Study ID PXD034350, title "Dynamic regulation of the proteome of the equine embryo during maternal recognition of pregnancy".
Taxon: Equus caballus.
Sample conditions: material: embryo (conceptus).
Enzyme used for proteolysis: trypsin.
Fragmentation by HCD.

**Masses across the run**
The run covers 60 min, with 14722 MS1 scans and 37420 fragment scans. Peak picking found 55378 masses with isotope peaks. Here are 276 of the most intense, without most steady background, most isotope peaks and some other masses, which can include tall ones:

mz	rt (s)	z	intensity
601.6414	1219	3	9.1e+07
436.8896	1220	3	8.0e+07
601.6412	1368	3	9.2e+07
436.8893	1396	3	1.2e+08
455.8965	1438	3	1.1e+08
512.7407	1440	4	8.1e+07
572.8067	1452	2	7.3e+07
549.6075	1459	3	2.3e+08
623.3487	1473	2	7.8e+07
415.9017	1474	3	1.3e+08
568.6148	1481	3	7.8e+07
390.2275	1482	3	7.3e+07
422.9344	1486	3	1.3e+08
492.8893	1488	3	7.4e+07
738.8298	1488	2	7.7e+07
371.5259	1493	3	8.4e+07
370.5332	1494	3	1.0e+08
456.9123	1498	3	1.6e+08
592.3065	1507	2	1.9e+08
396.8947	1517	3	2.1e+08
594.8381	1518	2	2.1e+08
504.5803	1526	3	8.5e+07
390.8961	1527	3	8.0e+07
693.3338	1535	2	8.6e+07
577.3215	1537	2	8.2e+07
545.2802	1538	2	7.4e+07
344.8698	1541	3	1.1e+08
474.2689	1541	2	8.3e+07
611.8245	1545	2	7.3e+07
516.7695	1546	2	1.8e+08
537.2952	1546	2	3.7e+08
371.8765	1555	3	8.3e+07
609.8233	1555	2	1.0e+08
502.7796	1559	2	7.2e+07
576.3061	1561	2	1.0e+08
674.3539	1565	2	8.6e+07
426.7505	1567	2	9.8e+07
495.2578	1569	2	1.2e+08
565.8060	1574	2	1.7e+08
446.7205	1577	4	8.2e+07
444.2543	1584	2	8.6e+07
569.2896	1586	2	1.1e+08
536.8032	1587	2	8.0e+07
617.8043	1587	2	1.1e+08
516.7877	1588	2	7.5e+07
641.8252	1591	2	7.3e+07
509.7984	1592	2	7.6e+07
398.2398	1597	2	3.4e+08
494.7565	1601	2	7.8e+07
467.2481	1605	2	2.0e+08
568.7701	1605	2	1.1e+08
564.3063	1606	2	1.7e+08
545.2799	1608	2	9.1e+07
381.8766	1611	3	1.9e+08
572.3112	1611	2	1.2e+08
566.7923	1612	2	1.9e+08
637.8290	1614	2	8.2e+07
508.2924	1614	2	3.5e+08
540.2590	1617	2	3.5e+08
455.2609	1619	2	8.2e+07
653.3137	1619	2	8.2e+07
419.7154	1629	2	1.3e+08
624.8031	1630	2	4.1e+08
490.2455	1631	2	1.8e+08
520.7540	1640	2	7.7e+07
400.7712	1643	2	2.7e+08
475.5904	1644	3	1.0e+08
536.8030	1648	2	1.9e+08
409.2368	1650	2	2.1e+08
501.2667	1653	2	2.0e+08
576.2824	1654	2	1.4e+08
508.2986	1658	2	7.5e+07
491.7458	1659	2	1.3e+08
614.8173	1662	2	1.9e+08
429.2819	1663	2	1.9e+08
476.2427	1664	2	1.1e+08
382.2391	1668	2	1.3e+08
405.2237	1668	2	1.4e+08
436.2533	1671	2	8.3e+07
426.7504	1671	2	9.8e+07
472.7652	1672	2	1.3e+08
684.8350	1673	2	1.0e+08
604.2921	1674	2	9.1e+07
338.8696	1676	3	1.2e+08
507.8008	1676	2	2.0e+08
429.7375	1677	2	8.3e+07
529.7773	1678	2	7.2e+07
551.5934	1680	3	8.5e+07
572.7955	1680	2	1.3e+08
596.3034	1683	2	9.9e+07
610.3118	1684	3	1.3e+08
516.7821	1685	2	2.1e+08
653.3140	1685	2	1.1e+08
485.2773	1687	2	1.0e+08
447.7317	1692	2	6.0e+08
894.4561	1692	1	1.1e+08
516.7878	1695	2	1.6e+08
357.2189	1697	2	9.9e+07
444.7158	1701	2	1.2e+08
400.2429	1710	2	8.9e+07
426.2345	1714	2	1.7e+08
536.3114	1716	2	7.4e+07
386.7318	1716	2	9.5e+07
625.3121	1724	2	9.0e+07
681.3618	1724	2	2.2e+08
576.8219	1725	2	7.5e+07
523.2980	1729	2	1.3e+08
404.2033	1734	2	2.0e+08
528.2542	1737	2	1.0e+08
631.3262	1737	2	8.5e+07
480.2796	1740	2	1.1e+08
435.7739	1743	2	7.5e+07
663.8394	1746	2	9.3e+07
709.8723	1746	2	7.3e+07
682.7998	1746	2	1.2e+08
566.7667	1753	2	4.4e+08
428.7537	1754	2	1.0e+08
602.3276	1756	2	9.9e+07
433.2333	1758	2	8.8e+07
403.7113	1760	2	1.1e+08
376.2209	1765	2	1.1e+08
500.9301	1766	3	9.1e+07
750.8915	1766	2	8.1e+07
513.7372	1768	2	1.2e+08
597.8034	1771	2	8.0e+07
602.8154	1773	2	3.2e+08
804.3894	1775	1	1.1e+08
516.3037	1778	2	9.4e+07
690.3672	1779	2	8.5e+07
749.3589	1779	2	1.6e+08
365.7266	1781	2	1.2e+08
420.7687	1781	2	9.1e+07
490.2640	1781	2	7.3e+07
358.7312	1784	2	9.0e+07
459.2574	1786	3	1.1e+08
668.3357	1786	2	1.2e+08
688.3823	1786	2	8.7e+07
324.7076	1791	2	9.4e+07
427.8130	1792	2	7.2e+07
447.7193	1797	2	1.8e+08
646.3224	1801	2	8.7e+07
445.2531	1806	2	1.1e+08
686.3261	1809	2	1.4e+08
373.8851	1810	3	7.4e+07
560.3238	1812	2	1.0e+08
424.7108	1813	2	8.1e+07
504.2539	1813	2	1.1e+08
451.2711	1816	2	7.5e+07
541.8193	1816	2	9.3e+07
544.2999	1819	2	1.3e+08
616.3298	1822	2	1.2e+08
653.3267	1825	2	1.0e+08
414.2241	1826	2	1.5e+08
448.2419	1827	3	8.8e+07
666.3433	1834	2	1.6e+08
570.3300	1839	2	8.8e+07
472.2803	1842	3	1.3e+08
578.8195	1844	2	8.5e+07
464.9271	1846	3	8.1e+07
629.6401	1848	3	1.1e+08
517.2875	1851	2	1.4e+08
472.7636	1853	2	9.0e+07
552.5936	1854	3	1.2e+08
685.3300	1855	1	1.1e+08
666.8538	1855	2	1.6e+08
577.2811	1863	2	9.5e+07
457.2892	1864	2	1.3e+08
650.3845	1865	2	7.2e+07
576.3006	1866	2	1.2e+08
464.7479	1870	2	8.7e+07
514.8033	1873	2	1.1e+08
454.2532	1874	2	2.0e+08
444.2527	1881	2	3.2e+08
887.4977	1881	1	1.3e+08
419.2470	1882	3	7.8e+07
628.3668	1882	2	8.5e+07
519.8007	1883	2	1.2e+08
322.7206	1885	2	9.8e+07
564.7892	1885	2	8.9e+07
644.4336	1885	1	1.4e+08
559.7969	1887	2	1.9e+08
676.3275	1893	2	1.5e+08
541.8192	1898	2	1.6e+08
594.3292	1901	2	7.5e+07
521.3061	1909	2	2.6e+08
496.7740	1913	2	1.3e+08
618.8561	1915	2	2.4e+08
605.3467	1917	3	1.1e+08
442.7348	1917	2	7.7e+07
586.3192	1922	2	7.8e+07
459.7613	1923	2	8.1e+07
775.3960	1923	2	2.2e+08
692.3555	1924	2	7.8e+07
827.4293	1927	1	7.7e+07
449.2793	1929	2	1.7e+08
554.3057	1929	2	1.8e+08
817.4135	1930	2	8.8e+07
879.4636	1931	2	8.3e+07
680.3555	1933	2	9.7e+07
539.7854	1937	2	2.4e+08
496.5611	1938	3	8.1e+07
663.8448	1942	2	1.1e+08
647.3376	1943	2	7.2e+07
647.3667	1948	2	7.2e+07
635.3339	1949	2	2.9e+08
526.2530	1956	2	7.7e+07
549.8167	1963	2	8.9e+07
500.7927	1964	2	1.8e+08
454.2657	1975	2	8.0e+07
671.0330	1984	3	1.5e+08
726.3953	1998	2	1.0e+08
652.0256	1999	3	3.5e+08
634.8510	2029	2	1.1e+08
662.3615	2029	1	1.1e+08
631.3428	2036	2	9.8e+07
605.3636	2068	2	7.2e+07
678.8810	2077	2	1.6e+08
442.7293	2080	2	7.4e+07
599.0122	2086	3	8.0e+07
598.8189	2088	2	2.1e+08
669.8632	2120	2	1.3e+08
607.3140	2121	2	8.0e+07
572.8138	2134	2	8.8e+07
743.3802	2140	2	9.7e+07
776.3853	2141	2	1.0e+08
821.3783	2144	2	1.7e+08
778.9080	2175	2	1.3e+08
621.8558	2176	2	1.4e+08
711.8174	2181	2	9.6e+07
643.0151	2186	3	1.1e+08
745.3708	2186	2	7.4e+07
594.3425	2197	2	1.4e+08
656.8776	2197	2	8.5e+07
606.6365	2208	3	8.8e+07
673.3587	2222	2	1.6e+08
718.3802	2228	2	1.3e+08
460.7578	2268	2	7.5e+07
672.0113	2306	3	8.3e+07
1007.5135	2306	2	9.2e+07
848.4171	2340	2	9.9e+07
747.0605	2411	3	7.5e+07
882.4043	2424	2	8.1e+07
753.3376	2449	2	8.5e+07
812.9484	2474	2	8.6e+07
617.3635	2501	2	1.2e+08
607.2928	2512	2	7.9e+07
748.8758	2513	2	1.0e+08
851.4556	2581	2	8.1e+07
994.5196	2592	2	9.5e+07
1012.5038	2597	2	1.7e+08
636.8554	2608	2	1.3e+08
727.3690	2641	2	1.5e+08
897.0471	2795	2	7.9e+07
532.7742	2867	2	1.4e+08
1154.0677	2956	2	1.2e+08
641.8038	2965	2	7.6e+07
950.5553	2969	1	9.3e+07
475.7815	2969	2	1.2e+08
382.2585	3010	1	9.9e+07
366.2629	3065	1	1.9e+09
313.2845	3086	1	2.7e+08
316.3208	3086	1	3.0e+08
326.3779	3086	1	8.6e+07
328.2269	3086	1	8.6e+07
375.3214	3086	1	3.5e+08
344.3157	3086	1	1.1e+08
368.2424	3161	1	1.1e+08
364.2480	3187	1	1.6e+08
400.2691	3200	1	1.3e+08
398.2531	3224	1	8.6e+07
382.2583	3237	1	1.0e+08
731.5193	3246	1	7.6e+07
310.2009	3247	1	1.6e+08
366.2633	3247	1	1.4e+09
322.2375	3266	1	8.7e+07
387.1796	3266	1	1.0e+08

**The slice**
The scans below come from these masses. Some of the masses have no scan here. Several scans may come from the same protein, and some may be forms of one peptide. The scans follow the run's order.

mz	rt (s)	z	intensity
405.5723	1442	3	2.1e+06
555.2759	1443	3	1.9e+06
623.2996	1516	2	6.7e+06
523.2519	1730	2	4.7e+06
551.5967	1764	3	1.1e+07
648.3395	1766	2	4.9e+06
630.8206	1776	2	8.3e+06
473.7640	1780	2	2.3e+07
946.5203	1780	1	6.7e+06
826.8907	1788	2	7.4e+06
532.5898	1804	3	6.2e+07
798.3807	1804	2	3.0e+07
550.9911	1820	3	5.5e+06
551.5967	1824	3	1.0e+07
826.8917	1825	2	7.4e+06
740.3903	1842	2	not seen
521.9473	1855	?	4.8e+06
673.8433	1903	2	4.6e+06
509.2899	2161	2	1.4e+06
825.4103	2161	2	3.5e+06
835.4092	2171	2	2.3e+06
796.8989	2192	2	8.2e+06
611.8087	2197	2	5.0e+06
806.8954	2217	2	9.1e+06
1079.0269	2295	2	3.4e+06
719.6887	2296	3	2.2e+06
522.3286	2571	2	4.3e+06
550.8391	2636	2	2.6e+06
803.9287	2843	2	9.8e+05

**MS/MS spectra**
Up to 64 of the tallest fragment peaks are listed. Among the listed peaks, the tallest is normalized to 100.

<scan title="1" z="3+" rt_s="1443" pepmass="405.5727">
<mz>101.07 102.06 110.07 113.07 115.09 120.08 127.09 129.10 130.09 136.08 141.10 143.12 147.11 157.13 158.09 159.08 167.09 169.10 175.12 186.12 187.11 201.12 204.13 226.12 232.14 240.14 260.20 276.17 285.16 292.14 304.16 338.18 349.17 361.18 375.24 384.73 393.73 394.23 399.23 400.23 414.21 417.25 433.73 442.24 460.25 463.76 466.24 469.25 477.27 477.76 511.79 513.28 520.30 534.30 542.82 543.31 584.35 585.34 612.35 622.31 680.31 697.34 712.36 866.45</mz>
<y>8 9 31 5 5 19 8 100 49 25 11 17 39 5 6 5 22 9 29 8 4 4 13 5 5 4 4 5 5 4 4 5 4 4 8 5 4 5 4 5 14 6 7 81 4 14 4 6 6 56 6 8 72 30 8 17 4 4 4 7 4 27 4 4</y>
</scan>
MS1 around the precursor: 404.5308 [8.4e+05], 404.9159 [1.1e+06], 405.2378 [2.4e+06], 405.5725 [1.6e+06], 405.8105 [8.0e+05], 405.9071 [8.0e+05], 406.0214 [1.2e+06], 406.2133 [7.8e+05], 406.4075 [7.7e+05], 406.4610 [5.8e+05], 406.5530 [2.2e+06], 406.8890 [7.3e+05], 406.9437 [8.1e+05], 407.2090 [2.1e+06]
Annotation:
ion	m/z
E immonium	102.06
y(1)-H2O	129.10
y(1)-NH3	130.09
y(1)	147.11
y(2)	260.20
b(3)	285.16
b(7)++	384.73
precursor-H2O+++	399.23
b(4)	414.21
b(8)-NH3++	433.73
b(8)++	442.24
b(9)-NH3++	469.25
b(9)++	477.76
b(5)	513.28
y(10)-H2O++	520.30
b(10)++	534.30
y(5)-H2O	584.35
y(5)-NH3	585.34
b(6)	612.35
b(8)-NH3	866.45
Proposed sequence: RAGEVVRDALK with an M+1 precursor
Certainty: secure

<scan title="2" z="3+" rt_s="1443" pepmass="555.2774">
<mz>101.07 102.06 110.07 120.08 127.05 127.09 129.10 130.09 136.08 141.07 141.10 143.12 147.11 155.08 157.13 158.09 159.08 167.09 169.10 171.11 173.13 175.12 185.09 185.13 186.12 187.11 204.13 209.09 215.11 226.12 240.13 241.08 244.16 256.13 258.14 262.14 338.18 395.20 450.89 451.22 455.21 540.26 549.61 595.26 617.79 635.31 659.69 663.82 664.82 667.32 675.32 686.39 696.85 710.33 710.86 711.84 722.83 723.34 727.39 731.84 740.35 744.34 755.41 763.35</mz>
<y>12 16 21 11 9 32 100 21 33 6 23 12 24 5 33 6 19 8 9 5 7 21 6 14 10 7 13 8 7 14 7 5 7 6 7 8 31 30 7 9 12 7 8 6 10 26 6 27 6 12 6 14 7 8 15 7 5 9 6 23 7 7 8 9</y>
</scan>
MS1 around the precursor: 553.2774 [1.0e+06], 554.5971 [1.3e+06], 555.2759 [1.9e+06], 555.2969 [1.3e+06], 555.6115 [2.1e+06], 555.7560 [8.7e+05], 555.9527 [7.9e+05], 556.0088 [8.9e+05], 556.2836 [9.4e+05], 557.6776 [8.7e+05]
Annotation:
ion	m/z
E immonium	102.06
Y immonium	136.08
a(2)	157.13
y(1)-NH3	158.09
y(1)	175.12
b(2)	185.13
y(2)	338.18
y(10)+++	450.89
y(10)+++ 13C	451.22
y(6)++	455.21
precursor-NH3+++	549.61
y(9)-NH3++	617.79
b(11)++	663.82
y(10)-NH3++	667.32
y(11)-NH3++	731.84
y(11)++	740.35
b(7)	755.41
Proposed sequence: AIEVGRENRED(+57.02)YR
Certainty: outside chance
Next best: AIEVGRENRE(+57.02)DYR, outside chance
The fragments leave the site open.

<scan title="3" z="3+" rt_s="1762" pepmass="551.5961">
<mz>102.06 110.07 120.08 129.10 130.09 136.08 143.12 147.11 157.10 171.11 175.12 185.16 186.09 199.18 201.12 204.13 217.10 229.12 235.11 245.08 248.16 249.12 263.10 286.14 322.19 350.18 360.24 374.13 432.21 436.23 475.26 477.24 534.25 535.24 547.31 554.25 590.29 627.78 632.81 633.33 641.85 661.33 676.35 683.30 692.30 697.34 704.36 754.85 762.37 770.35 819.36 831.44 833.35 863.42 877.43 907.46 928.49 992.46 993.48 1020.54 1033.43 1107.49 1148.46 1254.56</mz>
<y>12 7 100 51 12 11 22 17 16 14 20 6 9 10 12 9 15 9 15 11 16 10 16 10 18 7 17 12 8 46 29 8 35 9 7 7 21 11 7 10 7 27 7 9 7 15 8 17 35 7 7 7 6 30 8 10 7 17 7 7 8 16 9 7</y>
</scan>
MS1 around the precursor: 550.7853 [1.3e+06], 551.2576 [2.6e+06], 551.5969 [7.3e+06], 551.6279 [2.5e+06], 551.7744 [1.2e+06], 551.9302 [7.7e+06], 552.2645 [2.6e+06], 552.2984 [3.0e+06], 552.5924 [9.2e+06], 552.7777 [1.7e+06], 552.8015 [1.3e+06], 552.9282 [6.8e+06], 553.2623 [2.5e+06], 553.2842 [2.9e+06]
Annotation:
ion	m/z
E immonium	102.06
F immonium	120.08
y(1)-H2O	129.10
y(1)-NH3	130.09
a(2)	143.12
y(1)	147.11
internal GV	157.10
b(2)	171.11
internal VE-CO	201.12
internal VE	229.12
internal FD-CO	235.11
internal DE	245.08
internal FD	263.10
internal GVE	286.14
y(7)++	432.21
y(3)	475.26
y(9)++	554.25
y(4)	590.29
y(10)++	627.78
y(11)-H2O++	683.30
y(11)++	692.30
y(6)	762.37
y(13)++	770.35
y(7)	863.42
b(9)	992.46
y(9)	1107.49
y(10)	1254.56
Proposed sequence: LGVEFDETTADD(+57.02)RK
Certainty: uncertain

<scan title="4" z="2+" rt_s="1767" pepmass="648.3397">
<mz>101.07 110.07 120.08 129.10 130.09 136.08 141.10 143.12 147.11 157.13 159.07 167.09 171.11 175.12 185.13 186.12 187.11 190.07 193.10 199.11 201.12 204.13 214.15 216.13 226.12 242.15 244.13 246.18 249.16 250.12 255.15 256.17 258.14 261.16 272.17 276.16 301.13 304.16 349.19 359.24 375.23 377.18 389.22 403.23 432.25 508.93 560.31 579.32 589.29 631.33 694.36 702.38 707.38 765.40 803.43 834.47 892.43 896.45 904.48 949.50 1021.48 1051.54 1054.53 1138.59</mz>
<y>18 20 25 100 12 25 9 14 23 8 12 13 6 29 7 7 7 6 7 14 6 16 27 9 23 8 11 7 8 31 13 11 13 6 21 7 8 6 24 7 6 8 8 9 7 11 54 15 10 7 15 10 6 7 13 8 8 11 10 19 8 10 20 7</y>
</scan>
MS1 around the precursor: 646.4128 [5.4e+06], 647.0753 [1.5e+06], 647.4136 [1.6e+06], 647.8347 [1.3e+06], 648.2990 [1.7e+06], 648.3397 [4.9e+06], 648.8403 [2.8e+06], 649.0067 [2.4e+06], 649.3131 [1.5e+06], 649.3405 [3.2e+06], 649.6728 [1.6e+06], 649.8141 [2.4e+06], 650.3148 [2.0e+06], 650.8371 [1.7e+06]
Annotation:
ion	m/z
a(1)	101.07
H immonium	110.07
y(1)	175.12
a(2)	214.15
b(2)	242.15
y(3)	359.24
y(5)	589.29
y(6)	702.38
b(7)	707.38
y(8)	896.45
y(9)-H2O	949.50
y(10)	1054.53
Proposed sequence: (+57.02)-ALSAGHIDDALR
Certainty: favoured

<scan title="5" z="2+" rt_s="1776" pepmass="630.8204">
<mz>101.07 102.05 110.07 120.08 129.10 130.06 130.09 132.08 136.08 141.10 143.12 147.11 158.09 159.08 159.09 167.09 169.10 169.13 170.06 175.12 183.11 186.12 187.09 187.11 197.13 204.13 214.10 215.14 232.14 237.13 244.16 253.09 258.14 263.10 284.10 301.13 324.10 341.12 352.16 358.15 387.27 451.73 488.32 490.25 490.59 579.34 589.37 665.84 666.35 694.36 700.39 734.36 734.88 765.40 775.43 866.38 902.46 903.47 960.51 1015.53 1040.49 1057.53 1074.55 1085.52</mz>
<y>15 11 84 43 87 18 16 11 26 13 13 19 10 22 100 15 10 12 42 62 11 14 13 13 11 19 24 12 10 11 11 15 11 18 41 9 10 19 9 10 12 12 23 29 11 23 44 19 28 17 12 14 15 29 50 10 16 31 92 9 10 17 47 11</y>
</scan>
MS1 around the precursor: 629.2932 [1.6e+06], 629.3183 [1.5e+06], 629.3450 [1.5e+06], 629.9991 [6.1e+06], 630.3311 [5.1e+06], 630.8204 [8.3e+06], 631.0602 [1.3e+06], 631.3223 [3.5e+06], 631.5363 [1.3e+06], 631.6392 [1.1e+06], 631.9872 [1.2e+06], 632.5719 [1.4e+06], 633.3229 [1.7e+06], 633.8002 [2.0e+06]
Annotation:
ion	m/z
Q immonium	101.07
y(1)-NH3	158.09
W immonium	159.09
y(1)	175.12
b(2)-NH3	284.10
b(2)	301.13
b(3)-NH3	341.12
b(3)	358.15
y(3)	387.27
y(4)	488.32
y(5)	589.37
y(6)	775.43
y(7)	903.47
y(8)	960.51
y(9)-NH3	1057.53
y(9)	1074.55
Proposed sequence: WNGQE(+57.02)TTLVR
Certainty: probable

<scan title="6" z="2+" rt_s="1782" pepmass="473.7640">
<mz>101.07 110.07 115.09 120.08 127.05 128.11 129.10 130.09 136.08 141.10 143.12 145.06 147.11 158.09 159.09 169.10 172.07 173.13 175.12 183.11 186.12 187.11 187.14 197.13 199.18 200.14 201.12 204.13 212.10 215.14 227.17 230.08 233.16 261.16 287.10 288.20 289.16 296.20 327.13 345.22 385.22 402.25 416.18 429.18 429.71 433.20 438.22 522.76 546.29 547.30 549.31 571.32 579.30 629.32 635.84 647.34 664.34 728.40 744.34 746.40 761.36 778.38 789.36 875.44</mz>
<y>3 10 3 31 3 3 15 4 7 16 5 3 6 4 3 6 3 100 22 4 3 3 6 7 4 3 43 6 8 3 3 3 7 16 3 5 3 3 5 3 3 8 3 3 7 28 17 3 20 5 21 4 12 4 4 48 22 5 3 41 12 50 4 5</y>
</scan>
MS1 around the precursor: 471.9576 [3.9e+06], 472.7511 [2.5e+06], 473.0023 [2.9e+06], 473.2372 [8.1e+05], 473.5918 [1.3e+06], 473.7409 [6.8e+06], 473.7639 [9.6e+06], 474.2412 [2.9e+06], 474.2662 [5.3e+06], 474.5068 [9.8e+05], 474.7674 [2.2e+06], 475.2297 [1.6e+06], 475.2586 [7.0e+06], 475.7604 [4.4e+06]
Annotation:
ion	m/z
y(1)-H2O	129.10
y(1)-NH3	130.09
y(1)	147.11
a(2)	173.13
b(2)-H2O	183.11
y(2)-H2O	186.12
y(2)-NH3	187.11
internal TL-CO	187.14
internal TL-H2O	197.13
b(2)	201.12
y(2)	204.13
internal TL	215.14
internal D(+57.02)G	230.08
y(3)	261.16
internal D(+57.02)GG	287.10
y(4)-NH3	416.18
y(4)	433.20
y(5)	546.29
y(6)	647.34
y(7)-H2O	728.40
y(7)	746.40
Proposed sequence: SLVTLD(+57.02)GGK
Certainty: probable

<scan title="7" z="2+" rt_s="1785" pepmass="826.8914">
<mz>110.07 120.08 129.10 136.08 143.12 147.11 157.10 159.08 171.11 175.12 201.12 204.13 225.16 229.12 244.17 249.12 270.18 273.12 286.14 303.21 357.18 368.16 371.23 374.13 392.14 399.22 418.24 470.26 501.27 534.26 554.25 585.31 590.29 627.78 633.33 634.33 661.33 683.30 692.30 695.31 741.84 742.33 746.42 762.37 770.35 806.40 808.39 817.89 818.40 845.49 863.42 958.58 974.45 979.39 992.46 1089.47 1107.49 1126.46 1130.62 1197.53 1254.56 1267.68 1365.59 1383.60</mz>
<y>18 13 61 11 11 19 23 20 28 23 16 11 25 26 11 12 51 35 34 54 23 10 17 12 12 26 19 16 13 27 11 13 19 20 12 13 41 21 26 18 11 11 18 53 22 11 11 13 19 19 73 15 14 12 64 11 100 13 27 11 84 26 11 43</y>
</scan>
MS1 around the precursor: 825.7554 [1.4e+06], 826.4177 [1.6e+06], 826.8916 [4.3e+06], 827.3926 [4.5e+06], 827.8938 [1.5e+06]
Annotation:
ion	m/z
F immonium	120.08
y(1)-H2O	129.10
a(2)	143.12
y(1)	147.11
internal GV	157.10
b(2)	171.11
internal VE-CO	201.12
internal VE	229.12
b(3)	270.18
internal GVE	286.14
y(2)	303.21
a(4)	371.23
internal EFD-H2O	374.13
internal EFD	392.14
b(4)	399.22
y(3)	418.24
y(9)++	554.25
y(4)	590.29
y(10)++	627.78
y(11)-H2O++	683.30
y(11)++	692.30
y(12)++	741.84
y(6)	762.37
y(13)++	770.35
y(7)	863.42
b(9)-H2O	974.45
b(9)	992.46
y(9)	1107.49
y(10)	1254.56
y(11)-H2O	1365.59
y(11)	1383.60
Proposed sequence: LGVEFDETTAD(+57.02)DRK
Certainty: favoured

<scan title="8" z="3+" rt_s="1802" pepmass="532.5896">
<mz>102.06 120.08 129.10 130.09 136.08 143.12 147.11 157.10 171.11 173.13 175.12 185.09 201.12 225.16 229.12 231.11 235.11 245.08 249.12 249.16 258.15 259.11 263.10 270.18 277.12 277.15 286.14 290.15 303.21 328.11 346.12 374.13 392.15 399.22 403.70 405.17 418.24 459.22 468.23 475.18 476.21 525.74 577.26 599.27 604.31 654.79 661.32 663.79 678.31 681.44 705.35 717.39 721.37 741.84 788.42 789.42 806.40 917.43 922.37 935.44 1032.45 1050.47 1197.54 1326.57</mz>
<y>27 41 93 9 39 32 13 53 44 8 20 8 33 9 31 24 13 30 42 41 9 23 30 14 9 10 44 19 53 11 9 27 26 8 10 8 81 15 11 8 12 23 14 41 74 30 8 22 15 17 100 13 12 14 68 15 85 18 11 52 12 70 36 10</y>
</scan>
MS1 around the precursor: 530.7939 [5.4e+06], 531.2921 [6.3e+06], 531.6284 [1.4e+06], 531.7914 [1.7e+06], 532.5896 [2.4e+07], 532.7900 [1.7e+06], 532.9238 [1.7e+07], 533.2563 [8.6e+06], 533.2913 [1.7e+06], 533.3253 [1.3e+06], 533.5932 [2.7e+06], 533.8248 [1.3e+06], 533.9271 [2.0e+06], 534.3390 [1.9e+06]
Annotation:
ion	m/z
E immonium	102.06
F immonium	120.08
y(1)-H2O	129.10
y(1)-NH3	130.09
a(2)	143.12
y(1)	147.11
internal GV	157.10
b(2)	171.11
internal VE-CO	201.12
internal VE	229.12
internal FD-CO	235.11
internal DE	245.08
internal EF-CO	249.12
internal EF-H2O	259.11
internal FD	263.10
b(3)	270.18
internal EF	277.12
internal GVE	286.14
y(2)	303.21
internal DET-H2O	328.11
internal DET	346.12
internal EFD-H2O	374.13
internal EFD	392.15
b(4)	399.22
y(7)++	403.70
y(3)	418.24
y(8)-H2O++	459.22
y(8)++	468.23
y(9)++	525.74
y(10)++	599.27
y(5)	604.31
y(11)-H2O++	654.79
b(6)	661.32
y(11)++	663.79
y(6)	705.35
y(13)++	741.84
y(7)	806.40
y(8)-H2O	917.43
y(8)	935.44
y(9)-H2O	1032.45
y(9)	1050.47
y(10)	1197.54
y(11)	1326.57
Proposed sequence: LGVEFDETTADDRK
Certainty: secure

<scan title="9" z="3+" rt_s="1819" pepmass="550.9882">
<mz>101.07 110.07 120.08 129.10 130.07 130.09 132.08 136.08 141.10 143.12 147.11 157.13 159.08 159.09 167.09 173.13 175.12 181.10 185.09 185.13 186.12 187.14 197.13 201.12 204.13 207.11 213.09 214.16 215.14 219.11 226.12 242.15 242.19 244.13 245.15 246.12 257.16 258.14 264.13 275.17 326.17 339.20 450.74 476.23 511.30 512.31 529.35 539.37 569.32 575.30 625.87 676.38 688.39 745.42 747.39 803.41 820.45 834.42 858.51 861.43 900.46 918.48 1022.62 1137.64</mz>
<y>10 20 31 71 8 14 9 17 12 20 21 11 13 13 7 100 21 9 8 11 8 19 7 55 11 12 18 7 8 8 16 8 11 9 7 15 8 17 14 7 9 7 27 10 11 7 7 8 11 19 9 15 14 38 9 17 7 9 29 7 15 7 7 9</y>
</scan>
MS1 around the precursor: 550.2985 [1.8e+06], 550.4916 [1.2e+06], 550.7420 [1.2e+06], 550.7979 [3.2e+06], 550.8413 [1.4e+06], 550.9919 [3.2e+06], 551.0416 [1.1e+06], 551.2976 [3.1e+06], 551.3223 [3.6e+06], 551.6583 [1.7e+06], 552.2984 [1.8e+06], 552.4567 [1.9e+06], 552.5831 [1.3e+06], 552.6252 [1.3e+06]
Annotation:
ion	m/z
Q immonium	101.07
H immonium	110.07
y(1)-H2O	129.10
y(1)-NH3	130.09
y(1)	147.11
a(2)	173.13
b(2)	201.12
y(2)-H2O	257.16
y(2)-NH3	258.14
y(2)	275.17
y(4)	511.30
y(10)++	569.32
y(11)++	625.87
y(12)++	676.38
y(9)	1022.62
y(10)	1137.64
Proposed sequence: SLVTLDGGK(+57.02)LVHVQK
Certainty: uncertain
Next best: SLVTLD(+57.02)GGKLVHVQK, outside chance; SLVTLDGGKLVH(+57.02)VQK, outside chance
The fragments leave the site open.

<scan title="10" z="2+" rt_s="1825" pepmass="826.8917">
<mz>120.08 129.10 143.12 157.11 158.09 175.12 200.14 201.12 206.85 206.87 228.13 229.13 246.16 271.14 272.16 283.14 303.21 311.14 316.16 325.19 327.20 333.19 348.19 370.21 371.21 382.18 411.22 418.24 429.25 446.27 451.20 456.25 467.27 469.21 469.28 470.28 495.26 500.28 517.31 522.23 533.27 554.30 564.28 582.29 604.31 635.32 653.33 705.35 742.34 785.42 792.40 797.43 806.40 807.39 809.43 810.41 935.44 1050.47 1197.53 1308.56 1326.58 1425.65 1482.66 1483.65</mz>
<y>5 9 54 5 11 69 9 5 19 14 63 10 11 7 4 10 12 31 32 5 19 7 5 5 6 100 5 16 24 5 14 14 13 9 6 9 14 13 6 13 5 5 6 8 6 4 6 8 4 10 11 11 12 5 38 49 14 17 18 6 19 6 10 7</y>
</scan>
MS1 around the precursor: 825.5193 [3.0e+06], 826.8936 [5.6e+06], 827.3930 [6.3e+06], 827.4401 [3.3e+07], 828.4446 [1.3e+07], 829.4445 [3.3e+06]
Against scan 8, the neutral mass is about 57.02 Da heavier. Shared peaks include scan 8's y(3), y(5), y(6), y(7), y(8), y(9), y(10) and y(11). Shifted by that mass: that scan's b(2) to 228.13, b(3) to 327.20, b(4) to 456.25.
Annotation:
ion	m/z
F immonium	120.08
y(1)-H2O	129.10
a(1)	143.12
a(2)	200.14
b(2)	228.13
y(2)	303.21
b(3)	327.20
y(3)	418.24
b(4)	456.25
y(4)	533.27
y(5)	604.31
y(6)	705.35
y(7)	806.40
y(8)	935.44
y(9)	1050.47
y(10)	1197.53
y(11)-H2O	1308.56
y(11)	1326.58
y(12)	1425.65
y(13)	1482.66
Proposed sequence: (+57.02)-LGVEFDETTADDRK
Certainty: probable

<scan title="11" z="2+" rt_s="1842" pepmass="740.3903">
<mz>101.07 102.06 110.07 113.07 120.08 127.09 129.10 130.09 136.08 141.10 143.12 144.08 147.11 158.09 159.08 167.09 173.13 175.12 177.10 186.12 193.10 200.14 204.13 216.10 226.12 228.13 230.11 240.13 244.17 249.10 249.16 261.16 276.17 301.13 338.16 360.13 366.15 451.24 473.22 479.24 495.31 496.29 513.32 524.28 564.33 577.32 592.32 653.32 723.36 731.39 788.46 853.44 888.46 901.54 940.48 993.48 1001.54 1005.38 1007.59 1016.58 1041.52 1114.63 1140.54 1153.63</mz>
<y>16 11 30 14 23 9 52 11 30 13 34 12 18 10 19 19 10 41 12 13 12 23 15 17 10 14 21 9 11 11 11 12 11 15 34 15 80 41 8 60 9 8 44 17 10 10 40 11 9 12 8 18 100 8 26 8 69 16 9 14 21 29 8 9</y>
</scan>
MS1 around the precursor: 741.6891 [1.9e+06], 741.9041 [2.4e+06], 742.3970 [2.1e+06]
Annotation:
ion	m/z
Q immonium	101.07
H immonium	110.07
Y immonium	136.08
a(2)	144.08
y(1)-NH3	158.09
y(1)	175.12
internal QP	226.12
a(4)	338.16
b(4)	366.15
a(5)	451.24
b(5)	479.24
y(4)-H2O	495.31
y(4)-NH3	496.29
y(4)	513.32
a(6)	564.33
b(6)	592.32
precursor-H2O++	731.39
y(7)	888.46
y(8)	1001.54
y(9)	1114.63
Proposed sequence: (+57.02)-GGGHILPYDQPLR
Certainty: outside chance
Next best: GGGH(+57.02)ILPYDQPLR, outside chance
The fragments leave the site open.

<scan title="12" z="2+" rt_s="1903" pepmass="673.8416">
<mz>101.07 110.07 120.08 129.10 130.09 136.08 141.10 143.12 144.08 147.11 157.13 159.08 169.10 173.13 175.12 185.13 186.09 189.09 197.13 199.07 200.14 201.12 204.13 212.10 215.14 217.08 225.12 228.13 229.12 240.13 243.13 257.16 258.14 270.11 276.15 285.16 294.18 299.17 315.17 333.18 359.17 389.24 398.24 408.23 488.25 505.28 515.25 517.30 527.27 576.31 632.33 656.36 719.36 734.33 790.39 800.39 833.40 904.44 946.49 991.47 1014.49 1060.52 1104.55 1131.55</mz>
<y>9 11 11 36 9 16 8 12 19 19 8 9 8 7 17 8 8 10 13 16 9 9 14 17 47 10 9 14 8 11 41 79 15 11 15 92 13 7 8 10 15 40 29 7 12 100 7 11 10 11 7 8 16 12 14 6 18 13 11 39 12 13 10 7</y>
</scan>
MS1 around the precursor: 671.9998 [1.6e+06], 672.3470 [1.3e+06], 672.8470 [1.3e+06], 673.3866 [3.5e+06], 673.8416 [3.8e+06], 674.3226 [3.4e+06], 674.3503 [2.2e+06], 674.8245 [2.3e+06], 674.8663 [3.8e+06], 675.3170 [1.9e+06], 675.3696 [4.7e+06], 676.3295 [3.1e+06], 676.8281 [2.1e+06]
Annotation:
ion	m/z
y(1)-H2O	129.10
y(1)-NH3	130.09
y(1)	147.11
a(2)	215.14
b(2)-H2O	225.12
b(2)	243.13
y(2)-H2O	315.17
y(2)	333.18
y(4)	517.30
y(5)	632.33
y(6)	719.36
y(7)	790.39
y(8)	904.44
y(9)	991.47
y(10)	1104.55
Proposed sequence: ELISNASDALE(+57.02)K
Certainty: uncertain
Next best: ELISNASD(+57.02)ALEK, outside chance
The fragments leave the site open.

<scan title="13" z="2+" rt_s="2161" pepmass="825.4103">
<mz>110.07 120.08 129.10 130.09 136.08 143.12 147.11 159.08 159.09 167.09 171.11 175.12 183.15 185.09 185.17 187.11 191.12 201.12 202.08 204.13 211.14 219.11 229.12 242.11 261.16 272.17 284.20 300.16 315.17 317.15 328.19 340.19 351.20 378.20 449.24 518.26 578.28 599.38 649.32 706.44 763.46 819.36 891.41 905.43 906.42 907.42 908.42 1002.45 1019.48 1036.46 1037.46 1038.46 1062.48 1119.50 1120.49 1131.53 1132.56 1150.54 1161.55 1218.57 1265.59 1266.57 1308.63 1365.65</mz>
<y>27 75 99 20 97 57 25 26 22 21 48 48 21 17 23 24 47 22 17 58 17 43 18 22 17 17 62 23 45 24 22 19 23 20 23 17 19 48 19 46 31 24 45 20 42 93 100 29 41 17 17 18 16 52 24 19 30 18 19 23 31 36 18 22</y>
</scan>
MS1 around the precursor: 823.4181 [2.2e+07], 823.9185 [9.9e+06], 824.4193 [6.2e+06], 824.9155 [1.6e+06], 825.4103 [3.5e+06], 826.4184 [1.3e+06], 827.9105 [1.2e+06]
Annotation: -
Proposed sequence: no confident match

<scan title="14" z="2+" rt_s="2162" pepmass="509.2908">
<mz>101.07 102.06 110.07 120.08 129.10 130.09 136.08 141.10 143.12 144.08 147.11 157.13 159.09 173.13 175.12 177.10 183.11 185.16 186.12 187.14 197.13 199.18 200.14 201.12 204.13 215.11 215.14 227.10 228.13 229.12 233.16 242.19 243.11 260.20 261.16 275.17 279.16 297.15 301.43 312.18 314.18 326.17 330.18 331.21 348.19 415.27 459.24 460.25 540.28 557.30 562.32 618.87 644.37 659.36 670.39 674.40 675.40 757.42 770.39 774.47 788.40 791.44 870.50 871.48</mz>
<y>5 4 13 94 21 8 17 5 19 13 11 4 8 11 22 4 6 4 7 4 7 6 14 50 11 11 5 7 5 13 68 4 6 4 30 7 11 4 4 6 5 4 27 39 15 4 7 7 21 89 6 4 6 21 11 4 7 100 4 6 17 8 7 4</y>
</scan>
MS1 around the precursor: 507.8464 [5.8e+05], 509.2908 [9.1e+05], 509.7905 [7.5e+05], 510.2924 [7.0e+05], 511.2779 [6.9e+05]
Annotation:
ion	m/z
F immonium	120.08
internal LS-CO	173.13
y(1)	175.12
internal LS-H2O	183.11
internal LS	201.12
a(2)	233.16
b(2)	261.16
y(4)++	279.16
b(3)-H2O	330.18
b(3)	348.19
y(3)	460.25
y(4)-NH3	540.28
y(4)	557.30
y(5)	670.39
y(6)	757.42
y(7)	870.50
Proposed sequence: FLSLPE(+57.02)VR
Certainty: outside chance

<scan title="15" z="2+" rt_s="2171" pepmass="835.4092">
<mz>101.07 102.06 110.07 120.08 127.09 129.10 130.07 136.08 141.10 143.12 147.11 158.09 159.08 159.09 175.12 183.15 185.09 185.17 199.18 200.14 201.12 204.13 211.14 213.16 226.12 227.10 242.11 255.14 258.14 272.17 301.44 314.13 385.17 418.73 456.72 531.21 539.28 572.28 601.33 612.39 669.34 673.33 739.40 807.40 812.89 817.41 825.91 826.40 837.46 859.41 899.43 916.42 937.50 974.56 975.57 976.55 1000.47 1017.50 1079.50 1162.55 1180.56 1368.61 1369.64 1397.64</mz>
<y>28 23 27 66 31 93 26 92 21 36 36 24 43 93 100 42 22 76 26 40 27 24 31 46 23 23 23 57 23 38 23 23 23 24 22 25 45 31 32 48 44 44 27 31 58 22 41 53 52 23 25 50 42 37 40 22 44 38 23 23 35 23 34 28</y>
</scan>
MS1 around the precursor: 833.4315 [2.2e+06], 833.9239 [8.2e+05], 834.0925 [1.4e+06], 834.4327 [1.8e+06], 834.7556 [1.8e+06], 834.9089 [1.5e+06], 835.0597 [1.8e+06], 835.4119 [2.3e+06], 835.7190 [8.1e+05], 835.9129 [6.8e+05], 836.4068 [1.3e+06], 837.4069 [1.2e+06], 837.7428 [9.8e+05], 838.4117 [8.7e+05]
Annotation:
ion	m/z
E immonium	102.06
F immonium	120.08
Y immonium	136.08
a(1)	143.12
y(1)-NH3	158.09
y(1)	175.12
internal EPS	314.13
y(4)	572.28
y(5)	669.34
precursor-H2O++	826.40
y(7)	899.43
y(8)	1000.47
y(12)-H2O	1368.61
Proposed sequence: (+57.02)-LLDGDVTTEPSYFR
Certainty: outside chance
Next best: LLDGD(+57.02)VTTEPSYFR, outside chance
The fragments leave the site open.

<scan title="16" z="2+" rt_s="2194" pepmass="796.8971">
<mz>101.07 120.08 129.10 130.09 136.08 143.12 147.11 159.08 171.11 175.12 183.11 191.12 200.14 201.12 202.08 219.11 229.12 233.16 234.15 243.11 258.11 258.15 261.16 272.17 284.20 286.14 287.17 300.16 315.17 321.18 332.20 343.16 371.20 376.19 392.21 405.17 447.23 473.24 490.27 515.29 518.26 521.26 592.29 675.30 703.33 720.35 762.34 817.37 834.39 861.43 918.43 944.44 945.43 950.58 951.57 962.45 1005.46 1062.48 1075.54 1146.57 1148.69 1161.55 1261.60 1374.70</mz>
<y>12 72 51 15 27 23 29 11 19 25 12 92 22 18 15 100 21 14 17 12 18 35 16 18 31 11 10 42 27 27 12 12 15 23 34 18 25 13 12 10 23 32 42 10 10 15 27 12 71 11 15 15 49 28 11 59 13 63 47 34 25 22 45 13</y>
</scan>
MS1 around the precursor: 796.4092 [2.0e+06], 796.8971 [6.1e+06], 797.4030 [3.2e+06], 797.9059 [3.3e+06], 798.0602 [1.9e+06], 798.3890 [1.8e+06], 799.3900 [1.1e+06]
Annotation:
ion	m/z
Q immonium	101.07
F immonium	120.08
y(1)-H2O	129.10
y(1)-NH3	130.09
y(1)	147.11
internal AS	159.08
a(2)	191.12
internal LD-CO	201.12
b(2)	219.11
internal LD	229.12
internal FL-CO	233.16
y(2)	234.15
internal QN	243.11
internal FL	261.16
internal LDA	300.16
y(3)	321.18
b(3)	332.20
internal FLD	376.19
y(4)	392.21
b(4)	447.23
a(5)	490.27
b(5)	518.26
y(5)	521.26
y(6)	592.29
y(7)-NH3	703.33
y(7)	720.35
y(8)-NH3	817.37
y(8)	834.39
y(9)-H2O	944.44
y(9)-NH3	945.43
y(9)	962.45
y(10)	1075.54
y(11)	1146.57
y(12)	1261.60
Proposed sequence: AFLDALQNQAEASSK
Certainty: secure

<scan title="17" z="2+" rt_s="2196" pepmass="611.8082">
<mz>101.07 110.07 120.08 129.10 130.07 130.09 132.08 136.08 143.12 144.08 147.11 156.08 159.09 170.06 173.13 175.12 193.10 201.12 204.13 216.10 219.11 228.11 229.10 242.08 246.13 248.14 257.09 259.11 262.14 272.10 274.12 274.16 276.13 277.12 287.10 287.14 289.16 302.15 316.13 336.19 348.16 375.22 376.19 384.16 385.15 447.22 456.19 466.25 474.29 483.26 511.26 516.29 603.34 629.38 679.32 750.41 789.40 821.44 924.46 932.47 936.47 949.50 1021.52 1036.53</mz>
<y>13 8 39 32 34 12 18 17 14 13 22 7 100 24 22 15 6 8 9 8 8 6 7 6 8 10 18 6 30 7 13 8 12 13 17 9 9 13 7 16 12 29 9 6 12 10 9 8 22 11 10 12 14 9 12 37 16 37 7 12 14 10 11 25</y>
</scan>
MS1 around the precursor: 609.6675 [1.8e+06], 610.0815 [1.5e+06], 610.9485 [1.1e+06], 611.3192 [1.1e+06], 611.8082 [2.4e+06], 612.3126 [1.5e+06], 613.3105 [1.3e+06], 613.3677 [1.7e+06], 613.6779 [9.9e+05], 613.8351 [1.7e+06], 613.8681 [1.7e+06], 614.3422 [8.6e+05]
Annotation:
ion	m/z
Q immonium	101.07
F immonium	120.08
y(1)-H2O	129.10
y(1)-NH3	130.09
y(1)	147.11
W immonium	159.09
internal SQ	216.10
internal AF	219.11
a(2)	246.13
y(2)	262.14
b(2)	274.12
internal FE	277.12
internal SQA	287.14
internal AFE	348.16
y(3)	375.22
internal FEV	376.19
b(3)-H2O	384.16
b(3)-NH3	385.15
internal AFEV	447.22
b(4)-NH3	456.19
y(8)-H2O++	466.25
y(4)	474.29
y(5)	603.34
y(6)	750.41
y(7)	821.44
y(8)-NH3	932.47
y(8)	949.50
y(9)	1036.53
Proposed sequence: WSQAFEVLDK
Certainty: secure

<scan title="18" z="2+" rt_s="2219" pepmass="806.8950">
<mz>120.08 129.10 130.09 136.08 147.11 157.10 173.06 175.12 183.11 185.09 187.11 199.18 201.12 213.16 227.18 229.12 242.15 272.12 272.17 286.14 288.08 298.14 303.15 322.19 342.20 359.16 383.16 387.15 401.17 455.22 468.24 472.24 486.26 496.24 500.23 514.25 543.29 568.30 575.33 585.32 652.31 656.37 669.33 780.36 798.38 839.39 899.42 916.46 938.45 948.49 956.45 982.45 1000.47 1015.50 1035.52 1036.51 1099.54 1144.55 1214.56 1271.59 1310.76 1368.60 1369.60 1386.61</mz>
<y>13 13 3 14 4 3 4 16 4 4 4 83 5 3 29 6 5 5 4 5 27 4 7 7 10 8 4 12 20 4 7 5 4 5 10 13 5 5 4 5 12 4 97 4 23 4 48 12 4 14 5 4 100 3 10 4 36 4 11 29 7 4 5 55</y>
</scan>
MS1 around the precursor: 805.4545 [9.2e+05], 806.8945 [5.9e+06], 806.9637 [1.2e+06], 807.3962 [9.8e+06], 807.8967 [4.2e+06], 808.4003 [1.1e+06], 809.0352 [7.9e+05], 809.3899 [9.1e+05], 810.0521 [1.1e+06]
Annotation:
ion	m/z
F immonium	120.08
Y immonium	136.08
internal PS-CO	157.10
internal DG	173.06
y(1)	175.12
internal VT-H2O	183.11
internal PS	185.09
a(2)	199.18
internal VT	201.12
b(2)	227.18
internal LD	229.12
internal GDV	272.12
internal LDG	286.14
internal DGD	288.08
y(2)	322.19
b(3)	342.20
internal DGDV	387.15
internal LDGD	401.17
b(5)-H2O	496.24
b(5)	514.25
y(5)-NH3	652.31
y(5)	669.33
y(6)-H2O	780.36
y(6)	798.38
y(7)	899.42
y(8)-H2O	982.45
y(8)	1000.47
y(9)	1099.54
y(10)	1214.56
y(11)	1271.59
y(12)-H2O	1368.60
y(12)-NH3	1369.60
y(12)	1386.61
Proposed sequence: LLDGDVTTEPSYFR
Certainty: secure

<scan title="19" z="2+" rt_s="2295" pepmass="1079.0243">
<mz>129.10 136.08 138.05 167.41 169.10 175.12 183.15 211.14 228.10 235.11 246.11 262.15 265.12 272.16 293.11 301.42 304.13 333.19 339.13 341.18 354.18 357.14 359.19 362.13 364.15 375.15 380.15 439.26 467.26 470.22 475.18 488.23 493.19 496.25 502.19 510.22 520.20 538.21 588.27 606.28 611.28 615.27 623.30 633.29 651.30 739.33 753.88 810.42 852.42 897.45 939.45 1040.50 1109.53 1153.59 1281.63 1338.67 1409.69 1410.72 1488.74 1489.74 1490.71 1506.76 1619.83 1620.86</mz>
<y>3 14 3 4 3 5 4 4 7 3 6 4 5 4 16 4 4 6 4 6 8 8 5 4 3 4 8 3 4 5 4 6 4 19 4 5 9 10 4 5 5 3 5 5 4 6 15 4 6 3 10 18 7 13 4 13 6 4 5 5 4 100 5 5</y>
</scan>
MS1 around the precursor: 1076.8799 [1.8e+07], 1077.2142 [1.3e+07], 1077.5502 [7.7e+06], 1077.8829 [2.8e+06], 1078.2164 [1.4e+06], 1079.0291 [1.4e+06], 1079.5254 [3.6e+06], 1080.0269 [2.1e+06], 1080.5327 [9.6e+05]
Annotation:
ion	m/z
Y immonium	136.08
internal PA	169.10
y(1)	175.12
internal LP-CO	183.15
internal LP	211.14
internal SSA-H2O	228.10
internal YA	235.11
internal SSA	246.11
y(2)	262.15
a(2)	265.12
b(2)	293.11
y(3)	333.19
internal PAGQ	354.18
internal SSAL	359.19
b(3)-H2O	362.13
internal ESSA	375.15
b(3)	380.15
internal PAGQL	467.26
y(4)	496.25
a(5)	510.22
b(5)-H2O	520.20
b(5)	538.21
y(5)	611.28
a(6)	623.30
b(6)-H2O	633.29
b(6)	651.30
y(6)	739.33
y(14)++	753.88
y(15)++	810.42
y(7)	852.42
y(8)	939.45
y(9)	1040.50
y(10)	1153.59
y(11)	1281.63
y(12)	1338.67
y(13)	1409.69
y(14)-H2O	1488.74
y(14)-NH3	1489.74
y(14)	1506.76
y(15)	1619.83
Proposed sequence: YESSALPAGQLTSLQDYASR
Certainty: secure

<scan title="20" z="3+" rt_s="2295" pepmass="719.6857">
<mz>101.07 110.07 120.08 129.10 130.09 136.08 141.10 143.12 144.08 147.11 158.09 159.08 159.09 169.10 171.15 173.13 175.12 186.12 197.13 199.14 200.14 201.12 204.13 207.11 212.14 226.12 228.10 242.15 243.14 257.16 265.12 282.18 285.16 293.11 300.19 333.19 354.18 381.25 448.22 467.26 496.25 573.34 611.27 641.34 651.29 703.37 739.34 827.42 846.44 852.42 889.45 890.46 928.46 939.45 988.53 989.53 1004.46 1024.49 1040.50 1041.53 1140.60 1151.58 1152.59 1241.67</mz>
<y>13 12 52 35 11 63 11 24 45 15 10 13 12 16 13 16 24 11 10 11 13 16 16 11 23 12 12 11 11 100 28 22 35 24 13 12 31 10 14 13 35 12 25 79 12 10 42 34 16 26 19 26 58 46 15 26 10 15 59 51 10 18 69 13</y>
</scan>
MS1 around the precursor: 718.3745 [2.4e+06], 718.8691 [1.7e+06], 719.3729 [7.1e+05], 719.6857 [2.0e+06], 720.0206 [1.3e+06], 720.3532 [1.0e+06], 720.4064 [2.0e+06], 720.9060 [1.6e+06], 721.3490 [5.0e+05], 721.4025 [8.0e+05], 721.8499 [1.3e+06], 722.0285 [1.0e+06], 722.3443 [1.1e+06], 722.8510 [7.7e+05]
Same neutral mass as scan 19, in a different charge state and at about the same time. The peaks in common include that scan's y(1), y(3), y(4), y(5), y(6), y(7), y(8) and y(9).
Annotation:
ion	m/z
Q immonium	101.07
Y immonium	136.08
y(1)-NH3	158.09
y(1)	175.12
internal PAG	226.12
a(2)	265.12
internal ALP	282.18
b(2)	293.11
y(3)	333.19
internal PAGQ	354.18
internal PAGQL	467.26
y(4)	496.25
y(5)	611.27
b(6)	651.29
y(6)	739.34
y(7)	852.42
y(17)++	889.45
y(8)	939.45
b(10)	1004.46
y(9)	1040.50
Proposed sequence: YESSALPAGQLTSLQDYASR
Certainty: secure
Another precursor seems to contribute: VVTVLTWPGTNPR, 2+, precursor 720.40. Ions: b(2) 199.14, b(3) 300.19, y(6) 641.34, y(7) 827.42, y(8) 928.46, y(11) 1241.67

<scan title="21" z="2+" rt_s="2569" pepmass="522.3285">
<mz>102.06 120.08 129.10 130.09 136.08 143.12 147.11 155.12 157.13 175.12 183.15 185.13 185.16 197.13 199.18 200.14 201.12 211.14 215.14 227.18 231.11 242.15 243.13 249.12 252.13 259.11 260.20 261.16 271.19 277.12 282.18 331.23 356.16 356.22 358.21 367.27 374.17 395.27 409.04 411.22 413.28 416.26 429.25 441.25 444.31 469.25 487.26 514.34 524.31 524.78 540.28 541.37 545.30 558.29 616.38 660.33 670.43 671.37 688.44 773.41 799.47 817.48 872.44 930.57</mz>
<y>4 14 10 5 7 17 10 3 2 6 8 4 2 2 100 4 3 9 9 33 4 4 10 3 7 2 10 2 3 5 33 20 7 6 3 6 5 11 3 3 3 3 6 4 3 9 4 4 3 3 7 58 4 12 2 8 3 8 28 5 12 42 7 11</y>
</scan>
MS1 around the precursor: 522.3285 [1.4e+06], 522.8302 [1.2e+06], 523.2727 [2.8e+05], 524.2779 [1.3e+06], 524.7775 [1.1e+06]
Annotation:
ion	m/z
E immonium	102.06
F immonium	120.08
y(1)-H2O	129.10
y(1)-NH3	130.09
y(1)	147.11
internal LA-CO	157.13
internal PL-CO	183.15
internal LA	185.13
a(2)	199.18
internal PL	211.14
internal LE-CO	215.14
b(2)	227.18
internal LE	243.13
internal EF-CO	249.12
internal EF-H2O	259.11
y(2)	260.20
y(5)++	271.19
internal EF	277.12
internal PLA	282.18
y(3)	331.23
internal EFP-H2O	356.16
b(3)	356.22
internal FPL	358.21
internal EFP	374.17
internal PLAL	395.27
internal FPLA	429.25
y(4)	444.31
internal LEFP	487.26
y(5)	541.37
y(6)	688.44
y(7)-H2O	799.47
y(7)	817.48
y(8)	930.57
Proposed sequence: LLEFPLALK
Certainty: secure

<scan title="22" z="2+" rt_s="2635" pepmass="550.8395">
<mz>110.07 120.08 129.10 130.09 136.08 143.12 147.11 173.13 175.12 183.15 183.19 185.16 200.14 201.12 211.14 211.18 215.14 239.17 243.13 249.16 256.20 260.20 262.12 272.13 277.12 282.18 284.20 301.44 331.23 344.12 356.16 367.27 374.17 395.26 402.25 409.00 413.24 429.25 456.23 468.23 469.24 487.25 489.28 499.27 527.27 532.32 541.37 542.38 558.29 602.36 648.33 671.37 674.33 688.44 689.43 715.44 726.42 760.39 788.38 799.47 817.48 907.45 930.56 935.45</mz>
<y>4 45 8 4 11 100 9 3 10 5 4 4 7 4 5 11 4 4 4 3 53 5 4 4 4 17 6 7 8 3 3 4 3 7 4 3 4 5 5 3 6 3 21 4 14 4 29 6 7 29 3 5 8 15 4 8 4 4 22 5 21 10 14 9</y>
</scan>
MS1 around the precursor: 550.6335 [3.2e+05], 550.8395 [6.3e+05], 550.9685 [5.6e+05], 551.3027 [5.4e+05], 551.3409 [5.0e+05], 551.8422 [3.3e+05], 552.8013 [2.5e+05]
Compared with scan 21, the neutral mass is about 57.02 Da heavier. Shared peaks include that scan's y(1), y(2), y(3), y(5), y(6), y(7) and y(8). Moved by the same mass: scan 21's b(2) to 284.20, b(3) to 413.24.
Annotation:
ion	m/z
F immonium	120.08
y(1)-H2O	129.10
y(1)-NH3	130.09
a(1)	143.12
y(1)	147.11
internal PL-CO	183.15
internal PL	211.14
internal LE-CO	215.14
internal LE	243.13
a(2)	256.20
y(2)	260.20
internal EF	277.12
internal PLA	282.18
b(2)	284.20
y(3)	331.23
internal EFP-H2O	356.16
internal EFP	374.17
internal PLAL	395.26
b(3)	413.24
internal FPLA	429.25
internal LEFP	487.25
y(5)	541.37
y(6)	688.44
y(7)-H2O	799.47
y(7)	817.48
y(8)	930.56
Proposed sequence: (+57.02)-LLEFPLALK
Certainty: probable

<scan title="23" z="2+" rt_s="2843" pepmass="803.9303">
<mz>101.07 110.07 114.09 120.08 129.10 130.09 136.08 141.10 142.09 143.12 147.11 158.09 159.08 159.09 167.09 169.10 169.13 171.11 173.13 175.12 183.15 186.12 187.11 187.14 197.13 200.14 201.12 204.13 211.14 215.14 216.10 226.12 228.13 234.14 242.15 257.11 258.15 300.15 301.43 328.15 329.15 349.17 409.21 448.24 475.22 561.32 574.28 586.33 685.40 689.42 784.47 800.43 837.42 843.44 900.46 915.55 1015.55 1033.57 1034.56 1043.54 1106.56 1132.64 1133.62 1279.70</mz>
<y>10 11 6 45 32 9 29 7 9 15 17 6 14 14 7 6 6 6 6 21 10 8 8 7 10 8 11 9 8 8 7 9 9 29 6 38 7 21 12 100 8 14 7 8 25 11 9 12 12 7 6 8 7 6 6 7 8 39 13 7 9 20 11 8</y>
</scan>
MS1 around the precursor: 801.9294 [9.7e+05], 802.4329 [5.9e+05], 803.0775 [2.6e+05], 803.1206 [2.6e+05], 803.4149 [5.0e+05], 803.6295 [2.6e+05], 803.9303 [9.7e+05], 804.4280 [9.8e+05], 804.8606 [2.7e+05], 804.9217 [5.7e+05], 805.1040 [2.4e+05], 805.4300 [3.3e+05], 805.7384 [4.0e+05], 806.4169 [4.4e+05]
Annotation:
ion	m/z
a(1)	114.09
F immonium	120.08
y(1)-H2O	129.10
y(1)-NH3	130.09
b(1)	142.09
y(1)	147.11
internal GT	159.08
W immonium	159.09
y(2)	234.14
b(2)	257.11
internal VGT	258.15
a(3)	300.15
b(3)	328.15
y(3)	349.17
y(4)	448.24
b(4)	475.22
y(5)	561.32
b(5)	574.28
y(6)	689.42
y(9)-H2O	1015.55
y(9)	1033.57
y(10)	1132.64
y(11)	1279.70
Proposed sequence: (+42.01)-VDAFVGTWKLVDSK
Certainty: secure

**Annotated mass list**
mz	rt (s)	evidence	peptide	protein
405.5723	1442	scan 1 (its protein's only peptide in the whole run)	RAGEVVRDALK with an M+1 precursor	IMPA1 (rests on one peptide)
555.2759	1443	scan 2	AIEVGRENRED(+57.02)YR (only a guess)	STIP1, if the peptide is right
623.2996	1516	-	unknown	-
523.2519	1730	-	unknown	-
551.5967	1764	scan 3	LGVEFDETTADD(+57.02)RK (only a guess)	FABP3, if the peptide is right
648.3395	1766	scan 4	(+57.02)-ALSAGHIDDALR (uncertain)	STIP1, if the peptide is right
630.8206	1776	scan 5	WNGQE(+57.02)TTLVR	FABP3
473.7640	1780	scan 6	SLVTLD(+57.02)GGK	FABP3
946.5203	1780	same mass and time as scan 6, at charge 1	SLVTLD(+57.02)GGK	FABP3
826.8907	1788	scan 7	LGVEFDETTAD(+57.02)DRK (uncertain)	FABP3, if the peptide is right
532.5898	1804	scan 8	LGVEFDETTADDRK	FABP3
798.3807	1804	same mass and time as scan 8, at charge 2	LGVEFDETTADDRK	FABP3
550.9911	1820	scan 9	SLVTLDGGK(+57.02)LVHVQK (only a guess)	FABP3, if the peptide is right
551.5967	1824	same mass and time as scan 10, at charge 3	(+57.02)-LGVEFDETTADDRK	FABP3
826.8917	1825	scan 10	(+57.02)-LGVEFDETTADDRK	FABP3
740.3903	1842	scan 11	(+57.02)-GGGHILPYDQPLR (only a guess)	CPVL, if the peptide is right
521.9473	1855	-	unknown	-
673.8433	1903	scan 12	ELISNASDALE(+57.02)K (only a guess)	TRAP1, if the peptide is right
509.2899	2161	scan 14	FLSLPE(+57.02)VR (only a guess)	CPVL, if the peptide is right
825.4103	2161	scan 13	unknown	-
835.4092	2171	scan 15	(+57.02)-LLDGDVTTEPSYFR (only a guess)	CPVL, if the peptide is right
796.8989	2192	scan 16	AFLDALQNQAEASSK	TRAP1
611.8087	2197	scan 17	WSQAFEVLDK	CPVL
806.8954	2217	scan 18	LLDGDVTTEPSYFR	CPVL
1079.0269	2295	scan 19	YESSALPAGQLTSLQDYASR	TRAP1
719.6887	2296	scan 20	YESSALPAGQLTSLQDYASR	TRAP1
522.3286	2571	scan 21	LLEFPLALK	STIP1
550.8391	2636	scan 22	(+57.02)-LLEFPLALK	STIP1
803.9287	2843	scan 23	(+42.01)-VDAFVGTWKLVDSK	FABP3

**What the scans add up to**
- Scans 5, 6, 8, 10 and 23: 4 peptides of Fatty acid binding protein 3 (FABP3, F6Q6W4). These scans cover residues 2-15, 67-80, 83-91 and 98-107 of its 192 residues. Scans 3, 7 and 9 may belong here too.
- Scans 16, 19 and 20: 2 peptides of Heat shock protein 75 kDa, mitochondrial (TRAP1, A0A9L0RFV7). These scans cover residues 222-236 and 510-529 of its 744 residues. Scan 12 may belong here too.
- Scans 17 and 18: 2 peptides of Probable serine carboxypeptidase CPVL (CPVL, F6R5V4). These scans cover residues 366-389 of its 557 residues. Scans 11, 14 and 15 may belong here too.